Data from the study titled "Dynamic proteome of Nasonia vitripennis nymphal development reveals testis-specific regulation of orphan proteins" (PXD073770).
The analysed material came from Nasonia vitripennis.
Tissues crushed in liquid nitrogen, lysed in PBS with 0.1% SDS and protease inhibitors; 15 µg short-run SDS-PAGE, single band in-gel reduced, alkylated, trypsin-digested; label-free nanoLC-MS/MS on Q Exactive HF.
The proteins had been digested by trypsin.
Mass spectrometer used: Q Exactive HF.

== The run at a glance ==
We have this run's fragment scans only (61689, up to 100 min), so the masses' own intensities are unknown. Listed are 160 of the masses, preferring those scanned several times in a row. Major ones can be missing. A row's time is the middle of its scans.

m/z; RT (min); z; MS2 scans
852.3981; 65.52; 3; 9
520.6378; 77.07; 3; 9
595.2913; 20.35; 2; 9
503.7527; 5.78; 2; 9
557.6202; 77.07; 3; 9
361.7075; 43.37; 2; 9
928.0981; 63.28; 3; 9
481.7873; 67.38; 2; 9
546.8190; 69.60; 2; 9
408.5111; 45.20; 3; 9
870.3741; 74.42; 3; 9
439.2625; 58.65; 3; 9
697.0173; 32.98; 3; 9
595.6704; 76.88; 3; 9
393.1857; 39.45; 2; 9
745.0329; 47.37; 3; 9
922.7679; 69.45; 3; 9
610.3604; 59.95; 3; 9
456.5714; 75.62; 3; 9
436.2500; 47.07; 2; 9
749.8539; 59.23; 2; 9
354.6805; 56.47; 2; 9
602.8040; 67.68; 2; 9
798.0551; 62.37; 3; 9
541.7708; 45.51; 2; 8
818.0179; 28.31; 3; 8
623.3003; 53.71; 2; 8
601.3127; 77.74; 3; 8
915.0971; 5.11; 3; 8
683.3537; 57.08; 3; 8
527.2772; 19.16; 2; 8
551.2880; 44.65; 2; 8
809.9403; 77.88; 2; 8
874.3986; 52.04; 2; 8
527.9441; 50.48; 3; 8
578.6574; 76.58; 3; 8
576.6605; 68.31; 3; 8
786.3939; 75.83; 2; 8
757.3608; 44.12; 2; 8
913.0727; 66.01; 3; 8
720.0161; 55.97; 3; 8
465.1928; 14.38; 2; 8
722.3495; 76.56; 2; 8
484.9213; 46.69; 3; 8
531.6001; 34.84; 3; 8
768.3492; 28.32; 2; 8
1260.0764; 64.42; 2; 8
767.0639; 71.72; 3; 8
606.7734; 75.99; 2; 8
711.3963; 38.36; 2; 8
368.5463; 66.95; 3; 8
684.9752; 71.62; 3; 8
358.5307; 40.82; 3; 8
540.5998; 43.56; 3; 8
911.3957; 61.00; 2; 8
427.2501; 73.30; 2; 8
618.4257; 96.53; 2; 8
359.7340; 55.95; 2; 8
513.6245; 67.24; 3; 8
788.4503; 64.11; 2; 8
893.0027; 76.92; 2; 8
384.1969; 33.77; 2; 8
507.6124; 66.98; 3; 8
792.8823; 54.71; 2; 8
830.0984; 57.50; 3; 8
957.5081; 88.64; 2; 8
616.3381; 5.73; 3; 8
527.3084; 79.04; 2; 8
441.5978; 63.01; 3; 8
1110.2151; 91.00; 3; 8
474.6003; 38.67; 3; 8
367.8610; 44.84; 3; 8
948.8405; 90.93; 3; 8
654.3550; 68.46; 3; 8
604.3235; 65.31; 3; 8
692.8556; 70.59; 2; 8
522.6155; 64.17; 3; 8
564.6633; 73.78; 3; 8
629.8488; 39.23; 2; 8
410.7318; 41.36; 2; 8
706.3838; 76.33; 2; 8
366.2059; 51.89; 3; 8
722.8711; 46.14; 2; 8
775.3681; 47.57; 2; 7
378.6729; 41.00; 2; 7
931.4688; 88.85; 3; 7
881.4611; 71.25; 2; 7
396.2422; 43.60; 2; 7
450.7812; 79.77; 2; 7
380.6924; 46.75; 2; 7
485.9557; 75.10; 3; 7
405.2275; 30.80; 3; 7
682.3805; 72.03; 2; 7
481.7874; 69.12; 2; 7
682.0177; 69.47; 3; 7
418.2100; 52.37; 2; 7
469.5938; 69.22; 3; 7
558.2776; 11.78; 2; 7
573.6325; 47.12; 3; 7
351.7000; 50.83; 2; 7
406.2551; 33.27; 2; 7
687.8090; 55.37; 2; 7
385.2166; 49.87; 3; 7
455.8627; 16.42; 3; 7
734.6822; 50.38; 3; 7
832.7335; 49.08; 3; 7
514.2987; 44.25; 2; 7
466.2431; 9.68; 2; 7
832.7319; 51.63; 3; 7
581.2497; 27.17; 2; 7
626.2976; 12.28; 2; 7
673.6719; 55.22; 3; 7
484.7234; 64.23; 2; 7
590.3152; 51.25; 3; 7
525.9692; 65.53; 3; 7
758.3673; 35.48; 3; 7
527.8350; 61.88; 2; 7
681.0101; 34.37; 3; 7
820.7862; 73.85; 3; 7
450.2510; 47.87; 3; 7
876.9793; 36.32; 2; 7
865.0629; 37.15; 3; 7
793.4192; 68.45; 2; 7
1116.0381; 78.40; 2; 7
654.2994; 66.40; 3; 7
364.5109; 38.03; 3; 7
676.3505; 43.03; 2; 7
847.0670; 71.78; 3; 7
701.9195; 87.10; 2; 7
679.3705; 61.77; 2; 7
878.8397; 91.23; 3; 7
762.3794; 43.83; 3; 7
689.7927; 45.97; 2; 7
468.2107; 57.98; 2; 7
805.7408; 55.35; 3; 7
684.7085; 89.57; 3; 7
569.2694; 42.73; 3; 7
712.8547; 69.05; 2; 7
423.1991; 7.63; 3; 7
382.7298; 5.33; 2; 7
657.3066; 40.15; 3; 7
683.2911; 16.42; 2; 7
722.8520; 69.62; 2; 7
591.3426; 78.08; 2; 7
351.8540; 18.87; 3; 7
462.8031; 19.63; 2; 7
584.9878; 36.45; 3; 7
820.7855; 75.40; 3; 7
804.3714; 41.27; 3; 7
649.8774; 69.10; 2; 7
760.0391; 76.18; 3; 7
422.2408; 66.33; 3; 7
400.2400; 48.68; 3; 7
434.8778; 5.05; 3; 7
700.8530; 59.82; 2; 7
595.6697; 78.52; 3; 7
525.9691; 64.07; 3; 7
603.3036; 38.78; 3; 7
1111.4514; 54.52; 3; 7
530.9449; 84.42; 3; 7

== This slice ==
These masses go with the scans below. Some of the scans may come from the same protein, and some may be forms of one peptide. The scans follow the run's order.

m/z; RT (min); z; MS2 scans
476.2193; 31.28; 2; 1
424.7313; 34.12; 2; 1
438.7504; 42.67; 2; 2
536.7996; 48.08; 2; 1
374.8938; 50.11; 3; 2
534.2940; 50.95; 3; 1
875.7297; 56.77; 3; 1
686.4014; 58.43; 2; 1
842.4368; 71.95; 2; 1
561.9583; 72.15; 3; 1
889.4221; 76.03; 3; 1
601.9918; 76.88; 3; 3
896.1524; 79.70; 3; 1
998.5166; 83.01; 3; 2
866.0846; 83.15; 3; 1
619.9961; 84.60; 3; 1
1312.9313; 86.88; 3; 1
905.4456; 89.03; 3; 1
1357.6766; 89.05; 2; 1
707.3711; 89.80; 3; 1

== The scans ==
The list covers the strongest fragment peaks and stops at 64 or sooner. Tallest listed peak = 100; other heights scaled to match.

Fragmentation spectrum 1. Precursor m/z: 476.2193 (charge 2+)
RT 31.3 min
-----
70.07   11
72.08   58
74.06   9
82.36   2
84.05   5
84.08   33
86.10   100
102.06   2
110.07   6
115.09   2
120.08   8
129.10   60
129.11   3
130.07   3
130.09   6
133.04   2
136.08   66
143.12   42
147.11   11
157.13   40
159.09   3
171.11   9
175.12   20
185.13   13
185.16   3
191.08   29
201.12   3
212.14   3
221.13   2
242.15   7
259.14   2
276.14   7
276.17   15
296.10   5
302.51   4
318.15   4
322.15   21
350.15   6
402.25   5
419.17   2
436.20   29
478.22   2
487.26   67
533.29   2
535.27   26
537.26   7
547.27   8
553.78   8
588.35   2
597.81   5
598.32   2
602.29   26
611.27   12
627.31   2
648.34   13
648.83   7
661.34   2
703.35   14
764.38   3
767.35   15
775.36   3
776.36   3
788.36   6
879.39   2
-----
Best candidate: YWDPNTR
Posterior probability: 0.99
Peak assignments: 70.07 P immonium | 74.06 T immonium | 129.11 R immonium | 136.08 Y immonium | 159.09 W immonium | 175.12 y1 | 259.14 y2-NH3 | 276.17 y2 | 322.15 a2 | 350.15 b2 | 487.26 y4 | 602.29 y5 | 788.36 y6
Likely co-fragmented peptide: AVM[Oxidation]KVDDIVC[Carbamidomethyl]TR, charge 3, m/z 474.91; its peaks: 171.11 b2 | 318.15 b3 | 436.20 y3 | 535.27 y4 | 775.36 b7

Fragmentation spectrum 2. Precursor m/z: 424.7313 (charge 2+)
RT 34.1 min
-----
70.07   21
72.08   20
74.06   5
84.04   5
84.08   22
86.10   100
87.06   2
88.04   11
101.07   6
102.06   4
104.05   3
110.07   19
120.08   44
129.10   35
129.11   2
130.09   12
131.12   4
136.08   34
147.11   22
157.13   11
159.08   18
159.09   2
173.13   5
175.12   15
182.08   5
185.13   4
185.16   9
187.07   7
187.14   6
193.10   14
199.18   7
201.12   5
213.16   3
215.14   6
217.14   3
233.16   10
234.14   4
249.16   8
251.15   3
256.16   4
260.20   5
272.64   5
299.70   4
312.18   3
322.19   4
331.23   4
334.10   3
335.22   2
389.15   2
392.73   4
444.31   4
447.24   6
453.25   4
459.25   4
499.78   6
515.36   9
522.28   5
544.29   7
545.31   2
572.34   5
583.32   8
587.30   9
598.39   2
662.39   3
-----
Best candidate: DAM[Oxidation]ALAIK
Posterior probability: 0.99
Peak assignments: 84.08 K-NH3 immonium | 86.10 L/I immonium | 88.04 a1 | 104.05 M immonium | 129.10 y1-H2O | 130.09 y1-NH3 | 147.11 y1 | 159.08 a2 | 187.07 b2 | 256.16 internal ALA | 260.20 y2 | 331.23 y3 | 334.10 b3 | 392.73 p-CH4SO++ | 444.31 y4 | 515.36 y5 | 598.39 y6-CH4SO | 662.39 y6

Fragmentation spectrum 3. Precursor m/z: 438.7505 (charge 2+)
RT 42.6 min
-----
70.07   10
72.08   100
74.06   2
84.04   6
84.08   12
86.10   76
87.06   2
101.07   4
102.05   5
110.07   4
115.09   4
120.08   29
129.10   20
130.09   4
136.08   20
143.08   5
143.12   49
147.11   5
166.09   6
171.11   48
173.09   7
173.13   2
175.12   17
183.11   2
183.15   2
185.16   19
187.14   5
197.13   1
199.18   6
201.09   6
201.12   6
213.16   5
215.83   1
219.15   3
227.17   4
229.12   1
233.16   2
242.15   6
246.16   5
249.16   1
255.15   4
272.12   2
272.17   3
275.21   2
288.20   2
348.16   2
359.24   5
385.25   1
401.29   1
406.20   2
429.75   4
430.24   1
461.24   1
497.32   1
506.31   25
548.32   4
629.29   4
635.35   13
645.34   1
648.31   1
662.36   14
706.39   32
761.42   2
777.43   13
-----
Best candidate: VAAEFLAR
Posterior probability: 0.99
Peak assignments: 72.08 V immonium | 84.04 E-H2O immonium | 86.10 L/I immonium | 102.05 E immonium | 115.09 internal AA-CO | 120.08 F immonium | 143.08 internal AA | 143.12 a2 | 171.11 b2 | 173.09 internal AE-CO | 175.12 y1 | 201.09 internal AE | 242.15 b3 | 246.16 y2 | 272.12 internal AAE | 348.16 internal AEF | 359.24 y3 | 429.75 p-H2O++ | 430.24 p-NH3++ | 461.24 internal AEFL | 506.31 y4 | 635.35 y5 | 706.39 y6 | 777.43 y7

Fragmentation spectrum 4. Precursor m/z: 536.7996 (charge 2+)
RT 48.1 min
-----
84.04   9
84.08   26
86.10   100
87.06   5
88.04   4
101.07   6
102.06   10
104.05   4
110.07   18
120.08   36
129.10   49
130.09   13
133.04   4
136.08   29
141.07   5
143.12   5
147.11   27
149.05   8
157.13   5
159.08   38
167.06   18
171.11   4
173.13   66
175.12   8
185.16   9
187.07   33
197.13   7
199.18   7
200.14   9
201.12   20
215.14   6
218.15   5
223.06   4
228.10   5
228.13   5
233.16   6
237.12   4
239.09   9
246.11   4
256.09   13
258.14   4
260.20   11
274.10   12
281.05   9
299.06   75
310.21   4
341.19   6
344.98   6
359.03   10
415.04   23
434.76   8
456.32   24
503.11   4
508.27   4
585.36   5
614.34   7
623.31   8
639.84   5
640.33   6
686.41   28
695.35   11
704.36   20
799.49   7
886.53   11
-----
Best candidate: DASLTEPVIK
Posterior probability: 0.99
Peak assignments: 84.04 E-H2O immonium | 84.08 K-NH3 immonium | 86.10 L/I immonium | 88.04 a1 | 102.06 E immonium | 129.10 y1-H2O | 130.09 y1-NH3 | 147.11 y1 | 159.08 a2 | 187.07 b2 | 246.11 a3 | 256.09 b3-H2O | 260.20 y2 | 274.10 b3 | 310.21 internal PVI | 434.76 y8-H2O++ | 456.32 y4 | 585.36 y5 | 686.41 y6 | 799.49 y7 | 886.53 y8

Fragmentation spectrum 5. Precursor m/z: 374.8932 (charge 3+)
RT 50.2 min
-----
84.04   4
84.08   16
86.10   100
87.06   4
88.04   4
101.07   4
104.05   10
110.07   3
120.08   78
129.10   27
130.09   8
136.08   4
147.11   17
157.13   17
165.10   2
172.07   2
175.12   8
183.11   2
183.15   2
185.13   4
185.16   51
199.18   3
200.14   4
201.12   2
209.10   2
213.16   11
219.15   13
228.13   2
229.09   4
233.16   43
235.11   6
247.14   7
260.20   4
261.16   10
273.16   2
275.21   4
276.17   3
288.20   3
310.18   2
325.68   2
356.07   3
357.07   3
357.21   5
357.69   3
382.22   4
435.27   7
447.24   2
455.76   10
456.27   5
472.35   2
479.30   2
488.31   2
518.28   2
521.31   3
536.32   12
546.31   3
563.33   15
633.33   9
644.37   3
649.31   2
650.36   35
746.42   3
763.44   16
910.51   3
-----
Best candidate: LVFLNGGFKK
Posterior probability: 0.99
Peak assignments: 84.08 K-NH3 immonium | 86.10 L/I immonium | 87.06 N immonium | 120.08 F immonium | 129.10 y1-H2O | 130.09 y1-NH3 | 147.11 y1 | 172.07 internal NG | 185.16 a2 | 200.14 internal LN-CO | 213.16 b2 | 219.15 internal VF-CO | 228.13 internal LN | 229.09 internal NGG | 233.16 internal FL-CO | 247.14 internal VF | 261.16 internal FL | 275.21 y2 | 276.17 internal FK | 325.68 y6++ | 382.22 y7++ | 447.24 y8-NH3++ | 455.76 y8++ | 479.30 y4 | 536.32 y5 | 633.33 y6-NH3 | 644.37 b6 | 650.36 y6 | 746.42 y7-NH3 | 763.44 y7 | 910.51 y8

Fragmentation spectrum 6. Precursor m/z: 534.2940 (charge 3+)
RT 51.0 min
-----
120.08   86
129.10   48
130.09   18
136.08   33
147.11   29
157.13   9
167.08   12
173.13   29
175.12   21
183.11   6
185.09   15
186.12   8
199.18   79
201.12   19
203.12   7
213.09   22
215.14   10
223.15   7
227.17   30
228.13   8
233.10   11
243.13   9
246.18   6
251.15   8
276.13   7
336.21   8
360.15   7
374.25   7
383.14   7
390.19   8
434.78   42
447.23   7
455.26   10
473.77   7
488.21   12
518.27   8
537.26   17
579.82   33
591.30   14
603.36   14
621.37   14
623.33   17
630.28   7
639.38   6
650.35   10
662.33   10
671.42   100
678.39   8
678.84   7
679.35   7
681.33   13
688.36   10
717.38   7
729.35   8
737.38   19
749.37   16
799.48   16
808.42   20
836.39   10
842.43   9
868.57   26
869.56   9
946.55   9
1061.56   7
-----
Best candidate: LLESPDFQPSIAKR
Posterior probability: 0.99
Peak assignments: 120.08 F immonium | 175.12 y1 | 199.18 a2 | 227.17 b2 | 336.21 y6++ | 360.15 internal PDF | 374.25 y3 | 473.77 y8++ | 488.21 internal PDFQ | 579.82 y10++ | 623.33 y11++ | 671.42 y6 | 678.84 y12-H2O++ | 799.48 y7 | 946.55 y8 | 1061.56 y9
Likely co-fragmented peptide: TLHNLVIQYASQGR, charge 3, m/z 533.96; its peaks: 215.14 b2 | 447.23 y4 | 518.27 y5 | 678.39 b6 | 681.33 y6

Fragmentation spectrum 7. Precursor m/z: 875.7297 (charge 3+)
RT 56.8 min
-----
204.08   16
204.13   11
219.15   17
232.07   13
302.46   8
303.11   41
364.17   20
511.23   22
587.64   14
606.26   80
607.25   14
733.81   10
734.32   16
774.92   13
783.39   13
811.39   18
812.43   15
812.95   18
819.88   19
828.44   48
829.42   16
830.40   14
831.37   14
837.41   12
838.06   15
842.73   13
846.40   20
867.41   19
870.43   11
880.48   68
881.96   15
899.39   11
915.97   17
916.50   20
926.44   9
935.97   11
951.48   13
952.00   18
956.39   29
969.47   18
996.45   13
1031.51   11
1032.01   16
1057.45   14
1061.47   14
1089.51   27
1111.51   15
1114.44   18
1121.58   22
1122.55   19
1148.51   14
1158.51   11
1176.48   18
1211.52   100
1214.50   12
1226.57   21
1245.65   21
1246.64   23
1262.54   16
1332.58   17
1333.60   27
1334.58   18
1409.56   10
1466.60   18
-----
Best candidate: not identified

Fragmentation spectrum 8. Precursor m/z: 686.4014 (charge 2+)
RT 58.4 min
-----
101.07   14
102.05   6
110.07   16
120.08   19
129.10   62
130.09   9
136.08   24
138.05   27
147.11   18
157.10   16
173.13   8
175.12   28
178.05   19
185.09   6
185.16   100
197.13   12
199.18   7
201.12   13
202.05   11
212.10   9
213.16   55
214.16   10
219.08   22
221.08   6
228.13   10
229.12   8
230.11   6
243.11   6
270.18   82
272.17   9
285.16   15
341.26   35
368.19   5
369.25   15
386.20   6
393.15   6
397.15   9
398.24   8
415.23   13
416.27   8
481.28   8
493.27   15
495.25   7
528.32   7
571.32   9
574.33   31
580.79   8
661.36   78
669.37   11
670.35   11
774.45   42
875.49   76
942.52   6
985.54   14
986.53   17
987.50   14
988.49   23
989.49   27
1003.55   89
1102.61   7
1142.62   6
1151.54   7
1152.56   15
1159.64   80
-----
Best candidate: VIGVQTLSGTGALR
Posterior probability: 0.99
Peak assignments: 101.07 Q immonium | 129.10 internal GV-CO | 157.10 internal GV | 173.13 internal LS-CO | 175.12 y1 | 185.16 a2 | 201.12 internal LS | 212.10 internal QT-H2O | 213.16 b2 | 228.13 internal VQ | 230.11 internal QT | 270.18 b3 | 285.16 internal GVQ | 341.26 a4 | 369.25 b4 | 386.20 internal GVQT | 398.24 internal IGVQ | 493.27 y10-H2O++ | 571.32 y12-H2O++ | 574.33 y6 | 661.36 y7 | 774.45 y8 | 875.49 y9 | 985.54 y10-H2O | 986.53 y10-NH3 | 1003.55 y10 | 1102.61 y11 | 1142.62 y12-NH3 | 1159.64 y12

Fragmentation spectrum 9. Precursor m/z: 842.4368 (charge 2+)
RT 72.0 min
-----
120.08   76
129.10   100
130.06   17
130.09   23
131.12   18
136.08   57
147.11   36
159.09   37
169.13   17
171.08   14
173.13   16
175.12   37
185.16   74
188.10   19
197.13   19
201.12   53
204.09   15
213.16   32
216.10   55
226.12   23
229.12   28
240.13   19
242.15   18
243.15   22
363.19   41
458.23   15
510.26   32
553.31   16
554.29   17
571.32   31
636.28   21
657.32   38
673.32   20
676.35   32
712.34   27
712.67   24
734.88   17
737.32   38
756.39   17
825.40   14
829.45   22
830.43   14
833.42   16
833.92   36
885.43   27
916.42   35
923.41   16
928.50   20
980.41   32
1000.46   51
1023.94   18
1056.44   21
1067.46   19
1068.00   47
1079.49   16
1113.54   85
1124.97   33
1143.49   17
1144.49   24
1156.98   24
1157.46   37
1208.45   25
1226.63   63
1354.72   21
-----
Best candidate: NTNKLLDEVFFSEK
Posterior probability: 0.99
Peak assignments: 120.08 F immonium | 129.10 y1-H2O | 130.09 y1-NH3 | 147.11 y1 | 188.10 a2 | 216.10 b2 | 363.19 y3 | 458.23 b4 | 510.26 y4 | 553.31 b5-H2O | 554.29 b5-NH3 | 571.32 b5 | 657.32 y5 | 734.88 y12++ | 756.39 y6 | 833.42 p-H2O++ | 833.92 p-NH3++ | 885.43 y7 | 1000.46 y8 | 1113.54 y9 | 1226.63 y10 | 1354.72 y11

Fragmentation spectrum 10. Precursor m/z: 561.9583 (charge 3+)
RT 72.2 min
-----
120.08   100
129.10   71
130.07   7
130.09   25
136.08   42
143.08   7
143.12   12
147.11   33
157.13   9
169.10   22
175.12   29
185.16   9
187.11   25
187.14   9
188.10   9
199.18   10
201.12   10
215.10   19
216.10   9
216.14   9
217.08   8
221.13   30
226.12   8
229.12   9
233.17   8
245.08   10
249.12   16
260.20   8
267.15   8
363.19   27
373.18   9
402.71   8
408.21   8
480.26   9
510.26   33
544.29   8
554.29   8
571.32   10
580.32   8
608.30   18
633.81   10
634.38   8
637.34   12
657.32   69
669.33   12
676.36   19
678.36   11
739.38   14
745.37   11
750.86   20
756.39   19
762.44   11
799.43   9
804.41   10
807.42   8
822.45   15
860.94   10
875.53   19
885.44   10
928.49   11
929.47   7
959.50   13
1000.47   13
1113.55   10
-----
The same neutral mass as scan 9, in a different charge state and at about the same time. Shared peaks include scan 9's y1, y3, y4, y5, y6, y7, y8 and y9.
Best candidate: NTNKLLDEVFFSEK
Posterior probability: 0.99
Peak assignments: 120.08 F immonium | 129.10 y1-H2O | 130.09 y1-NH3 | 147.11 y1 | 188.10 a2 | 216.10 b2 | 363.19 y3 | 510.26 y4 | 554.29 b5-NH3 | 571.32 b5 | 657.32 y5 | 756.39 y6 | 799.43 b7 | 885.44 y7 | 928.49 b8 | 1000.47 y8 | 1113.55 y9

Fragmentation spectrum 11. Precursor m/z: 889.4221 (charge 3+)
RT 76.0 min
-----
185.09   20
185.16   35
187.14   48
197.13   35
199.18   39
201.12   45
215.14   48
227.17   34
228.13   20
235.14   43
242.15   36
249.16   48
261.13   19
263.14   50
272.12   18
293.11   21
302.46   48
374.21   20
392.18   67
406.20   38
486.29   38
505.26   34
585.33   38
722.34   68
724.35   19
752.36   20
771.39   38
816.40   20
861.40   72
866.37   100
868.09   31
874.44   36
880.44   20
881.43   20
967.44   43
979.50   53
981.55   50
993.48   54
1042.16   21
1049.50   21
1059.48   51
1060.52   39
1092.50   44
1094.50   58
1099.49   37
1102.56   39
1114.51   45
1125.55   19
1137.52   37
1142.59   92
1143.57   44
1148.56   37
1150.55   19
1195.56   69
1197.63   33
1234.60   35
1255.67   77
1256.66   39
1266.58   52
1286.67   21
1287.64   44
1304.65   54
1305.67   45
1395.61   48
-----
Best candidate: none found

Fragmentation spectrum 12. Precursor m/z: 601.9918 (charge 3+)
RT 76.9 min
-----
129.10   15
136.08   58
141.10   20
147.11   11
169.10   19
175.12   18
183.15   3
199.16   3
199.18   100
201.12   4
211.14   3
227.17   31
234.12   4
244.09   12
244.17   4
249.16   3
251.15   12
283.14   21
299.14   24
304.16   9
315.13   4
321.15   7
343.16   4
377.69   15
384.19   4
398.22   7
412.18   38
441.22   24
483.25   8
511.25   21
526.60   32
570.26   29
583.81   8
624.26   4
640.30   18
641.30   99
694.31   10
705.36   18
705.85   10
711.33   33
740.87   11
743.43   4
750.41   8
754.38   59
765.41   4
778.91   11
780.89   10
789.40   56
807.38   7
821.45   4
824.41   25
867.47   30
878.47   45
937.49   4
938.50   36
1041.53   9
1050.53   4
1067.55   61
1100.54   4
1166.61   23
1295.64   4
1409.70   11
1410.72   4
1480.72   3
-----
Best candidate: ILPANEVEALIAEHER
Posterior probability: 0.99
Peak assignments: 141.10 internal PA-CO | 169.10 internal PA | 175.12 y1 | 183.15 internal LP-CO | 199.18 a2 | 211.14 internal LP | 227.17 b2 | 244.09 internal NE | 283.14 internal PAN | 304.16 y2 | 315.13 internal ANE | 321.15 y5++ | 343.16 internal NEV | 377.69 y6++ | 412.18 internal PANE | 441.22 y3 | 511.25 internal PANEV | 526.60 y14+++ | 570.26 y4 | 583.81 y10++ | 624.26 y5-NH3 | 640.30 internal PANEVE | 641.30 y5 | 705.36 y12++ | 740.87 y13++ | 754.38 y6 | 780.89 y14-NH3++ | 789.40 y14++ | 867.47 y7 | 937.49 b9 | 938.50 y8 | 1050.53 y9-NH3 | 1067.55 y9 | 1166.61 y10 | 1295.64 y11 | 1409.70 y12 | 1480.72 y13

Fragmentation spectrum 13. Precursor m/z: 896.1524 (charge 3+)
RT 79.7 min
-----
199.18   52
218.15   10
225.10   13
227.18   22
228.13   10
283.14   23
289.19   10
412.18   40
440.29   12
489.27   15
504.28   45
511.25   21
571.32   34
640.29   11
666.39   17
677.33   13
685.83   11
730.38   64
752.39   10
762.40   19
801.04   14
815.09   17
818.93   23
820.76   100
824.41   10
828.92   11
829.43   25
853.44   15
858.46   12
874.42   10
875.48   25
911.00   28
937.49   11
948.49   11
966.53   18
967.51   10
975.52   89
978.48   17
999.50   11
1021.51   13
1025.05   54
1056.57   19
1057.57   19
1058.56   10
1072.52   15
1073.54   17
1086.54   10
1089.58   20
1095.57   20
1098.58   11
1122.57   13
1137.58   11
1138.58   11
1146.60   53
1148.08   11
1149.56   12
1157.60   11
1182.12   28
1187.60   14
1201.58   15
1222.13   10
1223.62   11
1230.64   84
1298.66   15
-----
Relative to scan 12, the neutral mass is about 882.48 Da heavier. Recurring here: scan 12's b2 and b9. Moved by the same mass, divided by the ion's charge: that scan's y5++ to 762.40 (y14++ here), y6++ to 818.93 (y15++ here), y10++ to 1025.05 (y19++ here), y12++ to 1146.60 (y21++ here), y13++ to 1182.12 (y22++ here).
Best candidate: ILPANEVEALIAEHERLEAVAEAAK
Posterior probability: 0.99
Peak assignments: 199.18 a2 | 218.15 y2 | 227.18 b2 | 283.14 internal PAN | 289.19 y3 | 412.18 internal PANE | 489.27 y5 | 511.25 internal PANEV | 640.29 internal PANEVE | 762.40 y14++ | 818.93 y15++ | 820.76 y23+++ | 858.46 y24+++ | 875.48 y16++ | 911.00 y17++ | 937.49 b9 | 975.52 y18++ | 1025.05 y19++ | 1089.58 y20++ | 1146.60 y21++ | 1182.12 y22++ | 1222.13 y23-NH3++ | 1230.64 y23++
Likely co-fragmented peptide: TTGLEHLTLEQM[Oxidation]LEDNLPEPM[Oxidation]LK, charge 3, m/z 895.44; its peaks: 504.28 y4 | 730.38 y6 | 853.44 b8 | 966.53 b9 | 1095.57 b10 | 1201.58 y10

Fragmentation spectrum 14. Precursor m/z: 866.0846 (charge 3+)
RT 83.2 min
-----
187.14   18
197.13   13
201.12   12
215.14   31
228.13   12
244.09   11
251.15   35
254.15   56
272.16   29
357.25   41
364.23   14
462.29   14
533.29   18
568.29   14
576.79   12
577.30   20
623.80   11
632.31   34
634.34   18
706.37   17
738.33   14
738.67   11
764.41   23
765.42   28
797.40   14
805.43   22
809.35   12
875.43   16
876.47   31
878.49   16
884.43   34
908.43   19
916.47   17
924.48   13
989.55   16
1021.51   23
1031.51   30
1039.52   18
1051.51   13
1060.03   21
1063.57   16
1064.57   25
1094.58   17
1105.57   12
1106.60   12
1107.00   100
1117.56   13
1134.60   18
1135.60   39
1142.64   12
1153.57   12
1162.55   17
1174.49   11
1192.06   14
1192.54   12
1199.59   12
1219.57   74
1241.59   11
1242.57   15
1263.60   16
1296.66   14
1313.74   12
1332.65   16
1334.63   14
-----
Best candidate: TPGTWEHVINQIGMFSYTGLSEK as its M+1 isotope
Posterior probability: 0.95
Peak assignments: 228.13 a3 | 254.15 internal TGL-H2O | 272.16 internal TGL | 533.29 y5 | 568.29 b10++ | 623.80 b11-NH3++ | 632.31 b11++ | 634.34 y6 | 797.40 y7 | 809.35 b7 | 884.43 y8 | 908.43 b8 | 1021.51 b9 | 1031.51 y9 | 1117.56 b10-H2O | 1162.55 y10 | 1219.57 y11 | 1263.60 b11 | 1332.65 y12

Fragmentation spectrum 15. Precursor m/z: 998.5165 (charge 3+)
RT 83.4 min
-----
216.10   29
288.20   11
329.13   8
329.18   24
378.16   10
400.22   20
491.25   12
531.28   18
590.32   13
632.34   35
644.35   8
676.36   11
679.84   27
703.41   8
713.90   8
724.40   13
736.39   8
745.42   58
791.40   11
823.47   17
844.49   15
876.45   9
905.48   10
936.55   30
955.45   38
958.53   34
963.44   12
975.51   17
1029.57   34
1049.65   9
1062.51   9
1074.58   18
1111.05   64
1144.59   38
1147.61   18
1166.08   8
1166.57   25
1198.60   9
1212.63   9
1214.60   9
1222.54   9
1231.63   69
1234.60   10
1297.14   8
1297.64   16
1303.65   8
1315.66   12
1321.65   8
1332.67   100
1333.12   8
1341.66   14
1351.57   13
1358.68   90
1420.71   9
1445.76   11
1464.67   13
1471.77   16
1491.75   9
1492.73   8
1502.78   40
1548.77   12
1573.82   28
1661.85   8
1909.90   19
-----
Best candidate: IYKLNEDVVC[Carbamidomethyl]SVAGITSDANVLTNELR
Posterior probability: 0.99
Peak assignments: 216.10 internal TN | 288.20 y2 | 329.18 internal LTN | 400.22 y3-NH3 | 632.34 y5 | 745.42 y6 | 844.49 y7 | 876.45 b7 | 958.53 y8 | 975.51 b8 | 1029.57 y9 | 1074.58 b9 | 1144.59 y10 | 1214.60 y11-NH3 | 1231.63 y11 | 1234.60 b10 | 1303.65 b11-H2O | 1315.66 y12-NH3 | 1321.65 b11 | 1332.67 y12 | 1420.71 b12 | 1445.76 y13 | 1491.75 b13 | 1502.78 y14 | 1548.77 b14 | 1573.82 y15 | 1661.85 b15

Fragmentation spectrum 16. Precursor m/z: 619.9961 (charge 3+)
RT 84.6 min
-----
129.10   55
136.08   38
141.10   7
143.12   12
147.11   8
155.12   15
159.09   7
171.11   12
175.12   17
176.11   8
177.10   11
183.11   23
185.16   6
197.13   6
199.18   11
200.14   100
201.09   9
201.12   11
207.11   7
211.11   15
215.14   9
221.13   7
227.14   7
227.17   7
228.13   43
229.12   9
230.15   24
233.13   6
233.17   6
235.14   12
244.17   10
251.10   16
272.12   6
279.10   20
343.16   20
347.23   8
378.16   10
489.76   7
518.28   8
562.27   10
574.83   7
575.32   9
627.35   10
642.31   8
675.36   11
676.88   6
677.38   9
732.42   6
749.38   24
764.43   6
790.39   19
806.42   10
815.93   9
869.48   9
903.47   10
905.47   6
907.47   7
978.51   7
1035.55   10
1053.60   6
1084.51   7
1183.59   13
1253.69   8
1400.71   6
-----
Best candidate: NLDYVAEAIHNAVTKLS
Posterior probability: 0.99
Peak assignments: 136.08 Y immonium | 200.14 a2 | 201.12 y2-H2O | 211.11 b2-NH3 | 228.13 b2 | 272.12 internal AEA | 343.16 b3 | 347.23 y3 | 378.16 internal DYV | 627.35 y12++ | 676.88 y13++ | 677.38 y13++ isotope | 732.42 y7 | 815.93 y15++ | 869.48 y8 | 1053.60 y10 | 1253.69 y12

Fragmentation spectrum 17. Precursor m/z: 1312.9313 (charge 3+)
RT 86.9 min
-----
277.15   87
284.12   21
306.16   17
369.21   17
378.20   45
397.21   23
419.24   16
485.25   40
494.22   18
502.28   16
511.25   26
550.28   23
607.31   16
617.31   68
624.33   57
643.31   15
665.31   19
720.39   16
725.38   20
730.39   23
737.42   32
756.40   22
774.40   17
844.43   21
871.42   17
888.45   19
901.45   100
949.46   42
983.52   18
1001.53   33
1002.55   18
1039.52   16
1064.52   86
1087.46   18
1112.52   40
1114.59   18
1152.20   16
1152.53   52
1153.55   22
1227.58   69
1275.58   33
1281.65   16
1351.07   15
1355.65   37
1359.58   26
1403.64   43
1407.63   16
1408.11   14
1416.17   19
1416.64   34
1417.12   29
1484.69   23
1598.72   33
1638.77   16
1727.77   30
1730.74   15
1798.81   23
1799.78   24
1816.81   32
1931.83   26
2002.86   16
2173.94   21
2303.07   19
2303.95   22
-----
Best candidate: no confident match

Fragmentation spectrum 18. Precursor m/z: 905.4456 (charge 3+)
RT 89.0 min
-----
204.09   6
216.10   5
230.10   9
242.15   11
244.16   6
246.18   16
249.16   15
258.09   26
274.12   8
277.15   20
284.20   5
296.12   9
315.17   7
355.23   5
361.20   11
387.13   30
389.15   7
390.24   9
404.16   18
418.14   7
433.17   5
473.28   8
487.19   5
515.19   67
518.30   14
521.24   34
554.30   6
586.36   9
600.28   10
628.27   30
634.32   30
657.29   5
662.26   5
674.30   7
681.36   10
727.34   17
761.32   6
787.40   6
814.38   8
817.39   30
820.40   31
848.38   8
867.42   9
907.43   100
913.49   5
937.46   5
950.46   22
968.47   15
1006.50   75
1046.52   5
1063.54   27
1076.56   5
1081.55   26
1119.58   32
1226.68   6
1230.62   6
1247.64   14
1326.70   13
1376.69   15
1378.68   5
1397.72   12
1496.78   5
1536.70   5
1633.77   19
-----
Best candidate: YLLQYGETIPC[Carbamidomethyl]EQLVSWLC[Carbamidomethyl]DVK
Posterior probability: 0.99
Peak assignments: 230.10 internal PC[Carbamidomethyl]-CO | 242.15 internal LQ | 246.18 y2 | 249.16 a2 | 258.09 internal PC[Carbamidomethyl] | 274.12 internal SW | 277.15 b2 | 355.23 internal LLQ | 361.20 y3 | 387.13 internal PC[Carbamidomethyl]E | 389.15 internal LC[Carbamidomethyl]D | 390.24 b3 | 418.14 internal C[Carbamidomethyl]EQ | 515.19 internal PC[Carbamidomethyl]EQ | 518.30 b4 | 521.24 y4 | 628.27 internal PC[Carbamidomethyl]EQL | 634.32 y5 | 681.36 b5 | 727.34 internal PC[Carbamidomethyl]EQLV | 817.39 y13++ | 820.40 y6 | 867.42 b7 | 907.43 y7 | 950.46 b8-H2O | 968.47 b8 | 1006.50 y8 | 1063.54 b9-H2O | 1081.55 b9 | 1119.58 y9 | 1230.62 y10-NH3 | 1247.64 y10 | 1376.69 y11 | 1633.77 y13

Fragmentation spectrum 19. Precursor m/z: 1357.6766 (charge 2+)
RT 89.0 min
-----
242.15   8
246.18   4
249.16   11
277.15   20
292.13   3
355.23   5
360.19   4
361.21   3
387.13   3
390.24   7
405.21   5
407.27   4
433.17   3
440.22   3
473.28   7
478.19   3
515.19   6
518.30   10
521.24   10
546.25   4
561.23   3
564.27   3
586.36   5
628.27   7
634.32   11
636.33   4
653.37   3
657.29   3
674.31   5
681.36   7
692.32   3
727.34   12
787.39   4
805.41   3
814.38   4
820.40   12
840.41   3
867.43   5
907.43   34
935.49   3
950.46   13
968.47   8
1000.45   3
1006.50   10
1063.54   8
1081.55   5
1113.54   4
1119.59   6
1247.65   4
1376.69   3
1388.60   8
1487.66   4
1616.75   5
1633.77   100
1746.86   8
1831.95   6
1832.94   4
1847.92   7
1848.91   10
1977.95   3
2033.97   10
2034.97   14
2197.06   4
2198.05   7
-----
Same neutral mass as scan 18, at another charge and at about the same time. The peaks in common include scan 18's y5, y6, y7, y8, y9, y10, y11 and y13.
Best candidate: YLLQYGETIPC[Carbamidomethyl]EQLVSWLC[Carbamidomethyl]DVK
Posterior probability: 0.90
Peak assignments: 242.15 internal LQ | 246.18 y2 | 249.16 a2 | 277.15 b2 | 292.13 internal QY | 355.23 internal LLQ | 361.21 y3 | 387.13 internal PC[Carbamidomethyl]E | 390.24 b3 | 405.21 internal LQY | 478.19 internal QYGE | 515.19 internal PC[Carbamidomethyl]EQ | 518.30 b4 | 521.24 y4 | 628.27 internal PC[Carbamidomethyl]EQL | 634.32 y5 | 653.37 a5 | 681.36 b5 | 727.34 internal PC[Carbamidomethyl]EQLV | 820.40 y6 | 867.43 b7 | 907.43 y7 | 950.46 b8-H2O | 968.47 b8 | 1006.50 y8 | 1063.54 b9-H2O | 1081.55 b9 | 1119.59 y9 | 1247.65 y10 | 1376.69 y11 | 1616.75 y13-NH3 | 1633.77 y13 | 1746.86 y14 | 1847.92 y15 | 2033.97 y17 | 2034.97 y17 isotope | 2197.06 y18 | 2198.05 y18 isotope

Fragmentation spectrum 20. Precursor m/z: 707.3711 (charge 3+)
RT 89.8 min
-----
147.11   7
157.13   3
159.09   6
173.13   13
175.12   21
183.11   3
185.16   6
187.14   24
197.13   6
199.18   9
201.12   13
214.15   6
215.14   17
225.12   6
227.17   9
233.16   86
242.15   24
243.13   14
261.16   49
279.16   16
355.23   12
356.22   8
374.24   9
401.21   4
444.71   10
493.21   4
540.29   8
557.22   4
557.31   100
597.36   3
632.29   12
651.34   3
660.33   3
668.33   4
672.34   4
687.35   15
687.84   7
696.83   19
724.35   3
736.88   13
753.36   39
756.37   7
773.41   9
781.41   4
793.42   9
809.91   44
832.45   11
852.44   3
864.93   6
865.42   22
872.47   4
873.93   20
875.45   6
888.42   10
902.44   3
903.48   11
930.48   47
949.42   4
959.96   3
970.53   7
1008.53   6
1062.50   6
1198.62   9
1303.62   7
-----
Best candidate: FILQLLELFDSEDPRER
Posterior probability: 0.99
Peak assignments: 175.12 y1 | 199.18 internal IL-CO | 214.15 internal LQ-CO | 215.14 internal LE-CO | 225.12 internal LE-H2O | 227.17 internal IL | 233.16 a2 | 242.15 internal LQ | 243.13 internal LE | 261.16 b2 | 279.16 y4++ | 355.23 internal ILQ | 356.22 internal LLE | 374.24 b3 | 444.71 y7++ | 493.21 y8-H2O++ | 540.29 y4-NH3 | 557.31 y4 | 632.29 y10++ | 672.34 y5 | 696.83 y11++ | 753.36 y12++ | 809.91 y13++ | 864.93 y14-H2O++ | 865.42 y14-NH3++ | 873.93 y14++ | 888.42 y7 | 930.48 y15++

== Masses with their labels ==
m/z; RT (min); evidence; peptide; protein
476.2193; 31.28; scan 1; YWDPNTR; Aspartate aminotransferase (A0A7M7HB28)
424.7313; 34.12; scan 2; DAM[Oxidation]ALAIK; Proteasome subunit alpha type (A0A7M7QWT6)
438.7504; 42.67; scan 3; VAAEFLAR; Aspartate aminotransferase (A0A7M7HB28)
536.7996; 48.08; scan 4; DASLTEPVIK; Dynein axonemal light chain 1 (A0A7M7QG83)
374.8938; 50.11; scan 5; LVFLNGGFKK; Aspartate aminotransferase (A0A7M7HB28)
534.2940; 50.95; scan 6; LLESPDFQPSIAKR; Dynein axonemal light chain 1 (A0A7M7QG83)
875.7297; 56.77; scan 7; unknown; -
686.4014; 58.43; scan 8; VIGVQTLSGTGALR; Aspartate aminotransferase (A0A7M7HB28)
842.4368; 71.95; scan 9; NTNKLLDEVFFSEK; Proteasome subunit alpha type (A0A7M7QWT6)
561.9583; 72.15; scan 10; NTNKLLDEVFFSEK; Proteasome subunit alpha type (A0A7M7QWT6)
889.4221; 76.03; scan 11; unknown; -
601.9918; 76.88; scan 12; ILPANEVEALIAEHER; Proteasome subunit alpha type (A0A7M7QWT6)
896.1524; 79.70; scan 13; ILPANEVEALIAEHERLEAVAEAAK; Proteasome subunit alpha type (A0A7M7QWT6)
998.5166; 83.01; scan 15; IYKLNEDVVC[Carbamidomethyl]SVAGITSDANVLTNELR; Proteasome subunit alpha type (A0A7M7QWT6)
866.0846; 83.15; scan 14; TPGTWEHVINQIGMFSYTGLSEK as its M+1 isotope; Aspartate aminotransferase (A0A7M7HB28)
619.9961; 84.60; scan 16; NLDYVAEAIHNAVTKLS; Aspartate aminotransferase (A0A7M7HB28)
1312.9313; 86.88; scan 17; unknown; -
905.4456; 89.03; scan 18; YLLQYGETIPC[Carbamidomethyl]EQLVSWLC[Carbamidomethyl]DVK; Proteasome subunit alpha type (A0A7M7QWT6)
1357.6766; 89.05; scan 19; YLLQYGETIPC[Carbamidomethyl]EQLVSWLC[Carbamidomethyl]DVK; Proteasome subunit alpha type (A0A7M7QWT6)
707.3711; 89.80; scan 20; FILQLLELFDSEDPRER; Dynein axonemal light chain 1 (A0A7M7QG83)

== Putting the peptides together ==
- Scans 1, 3, 5, 8, 14 and 16: 6 peptides of Aspartate aminotransferase (100120655, A0A7M7HB28). These scans cover residues 99-120, 139-148, 154-160, 340-362 and 390-406 of its 406 residues.
- Scans 2, 9, 10, 12, 13, 15, 18 and 19: 6 peptides of Proteasome subunit alpha type (A0A7M7QWT6). These scans cover residues 51-91, 97-118, 188-195 and 227-251 of its 257 residues.
- Scans 4, 6 and 20: 3 peptides of Dynein axonemal light chain 1 (A0A7M7QG83). These scans cover residues 202-215, 221-237 and 336-345 of its 736 residues.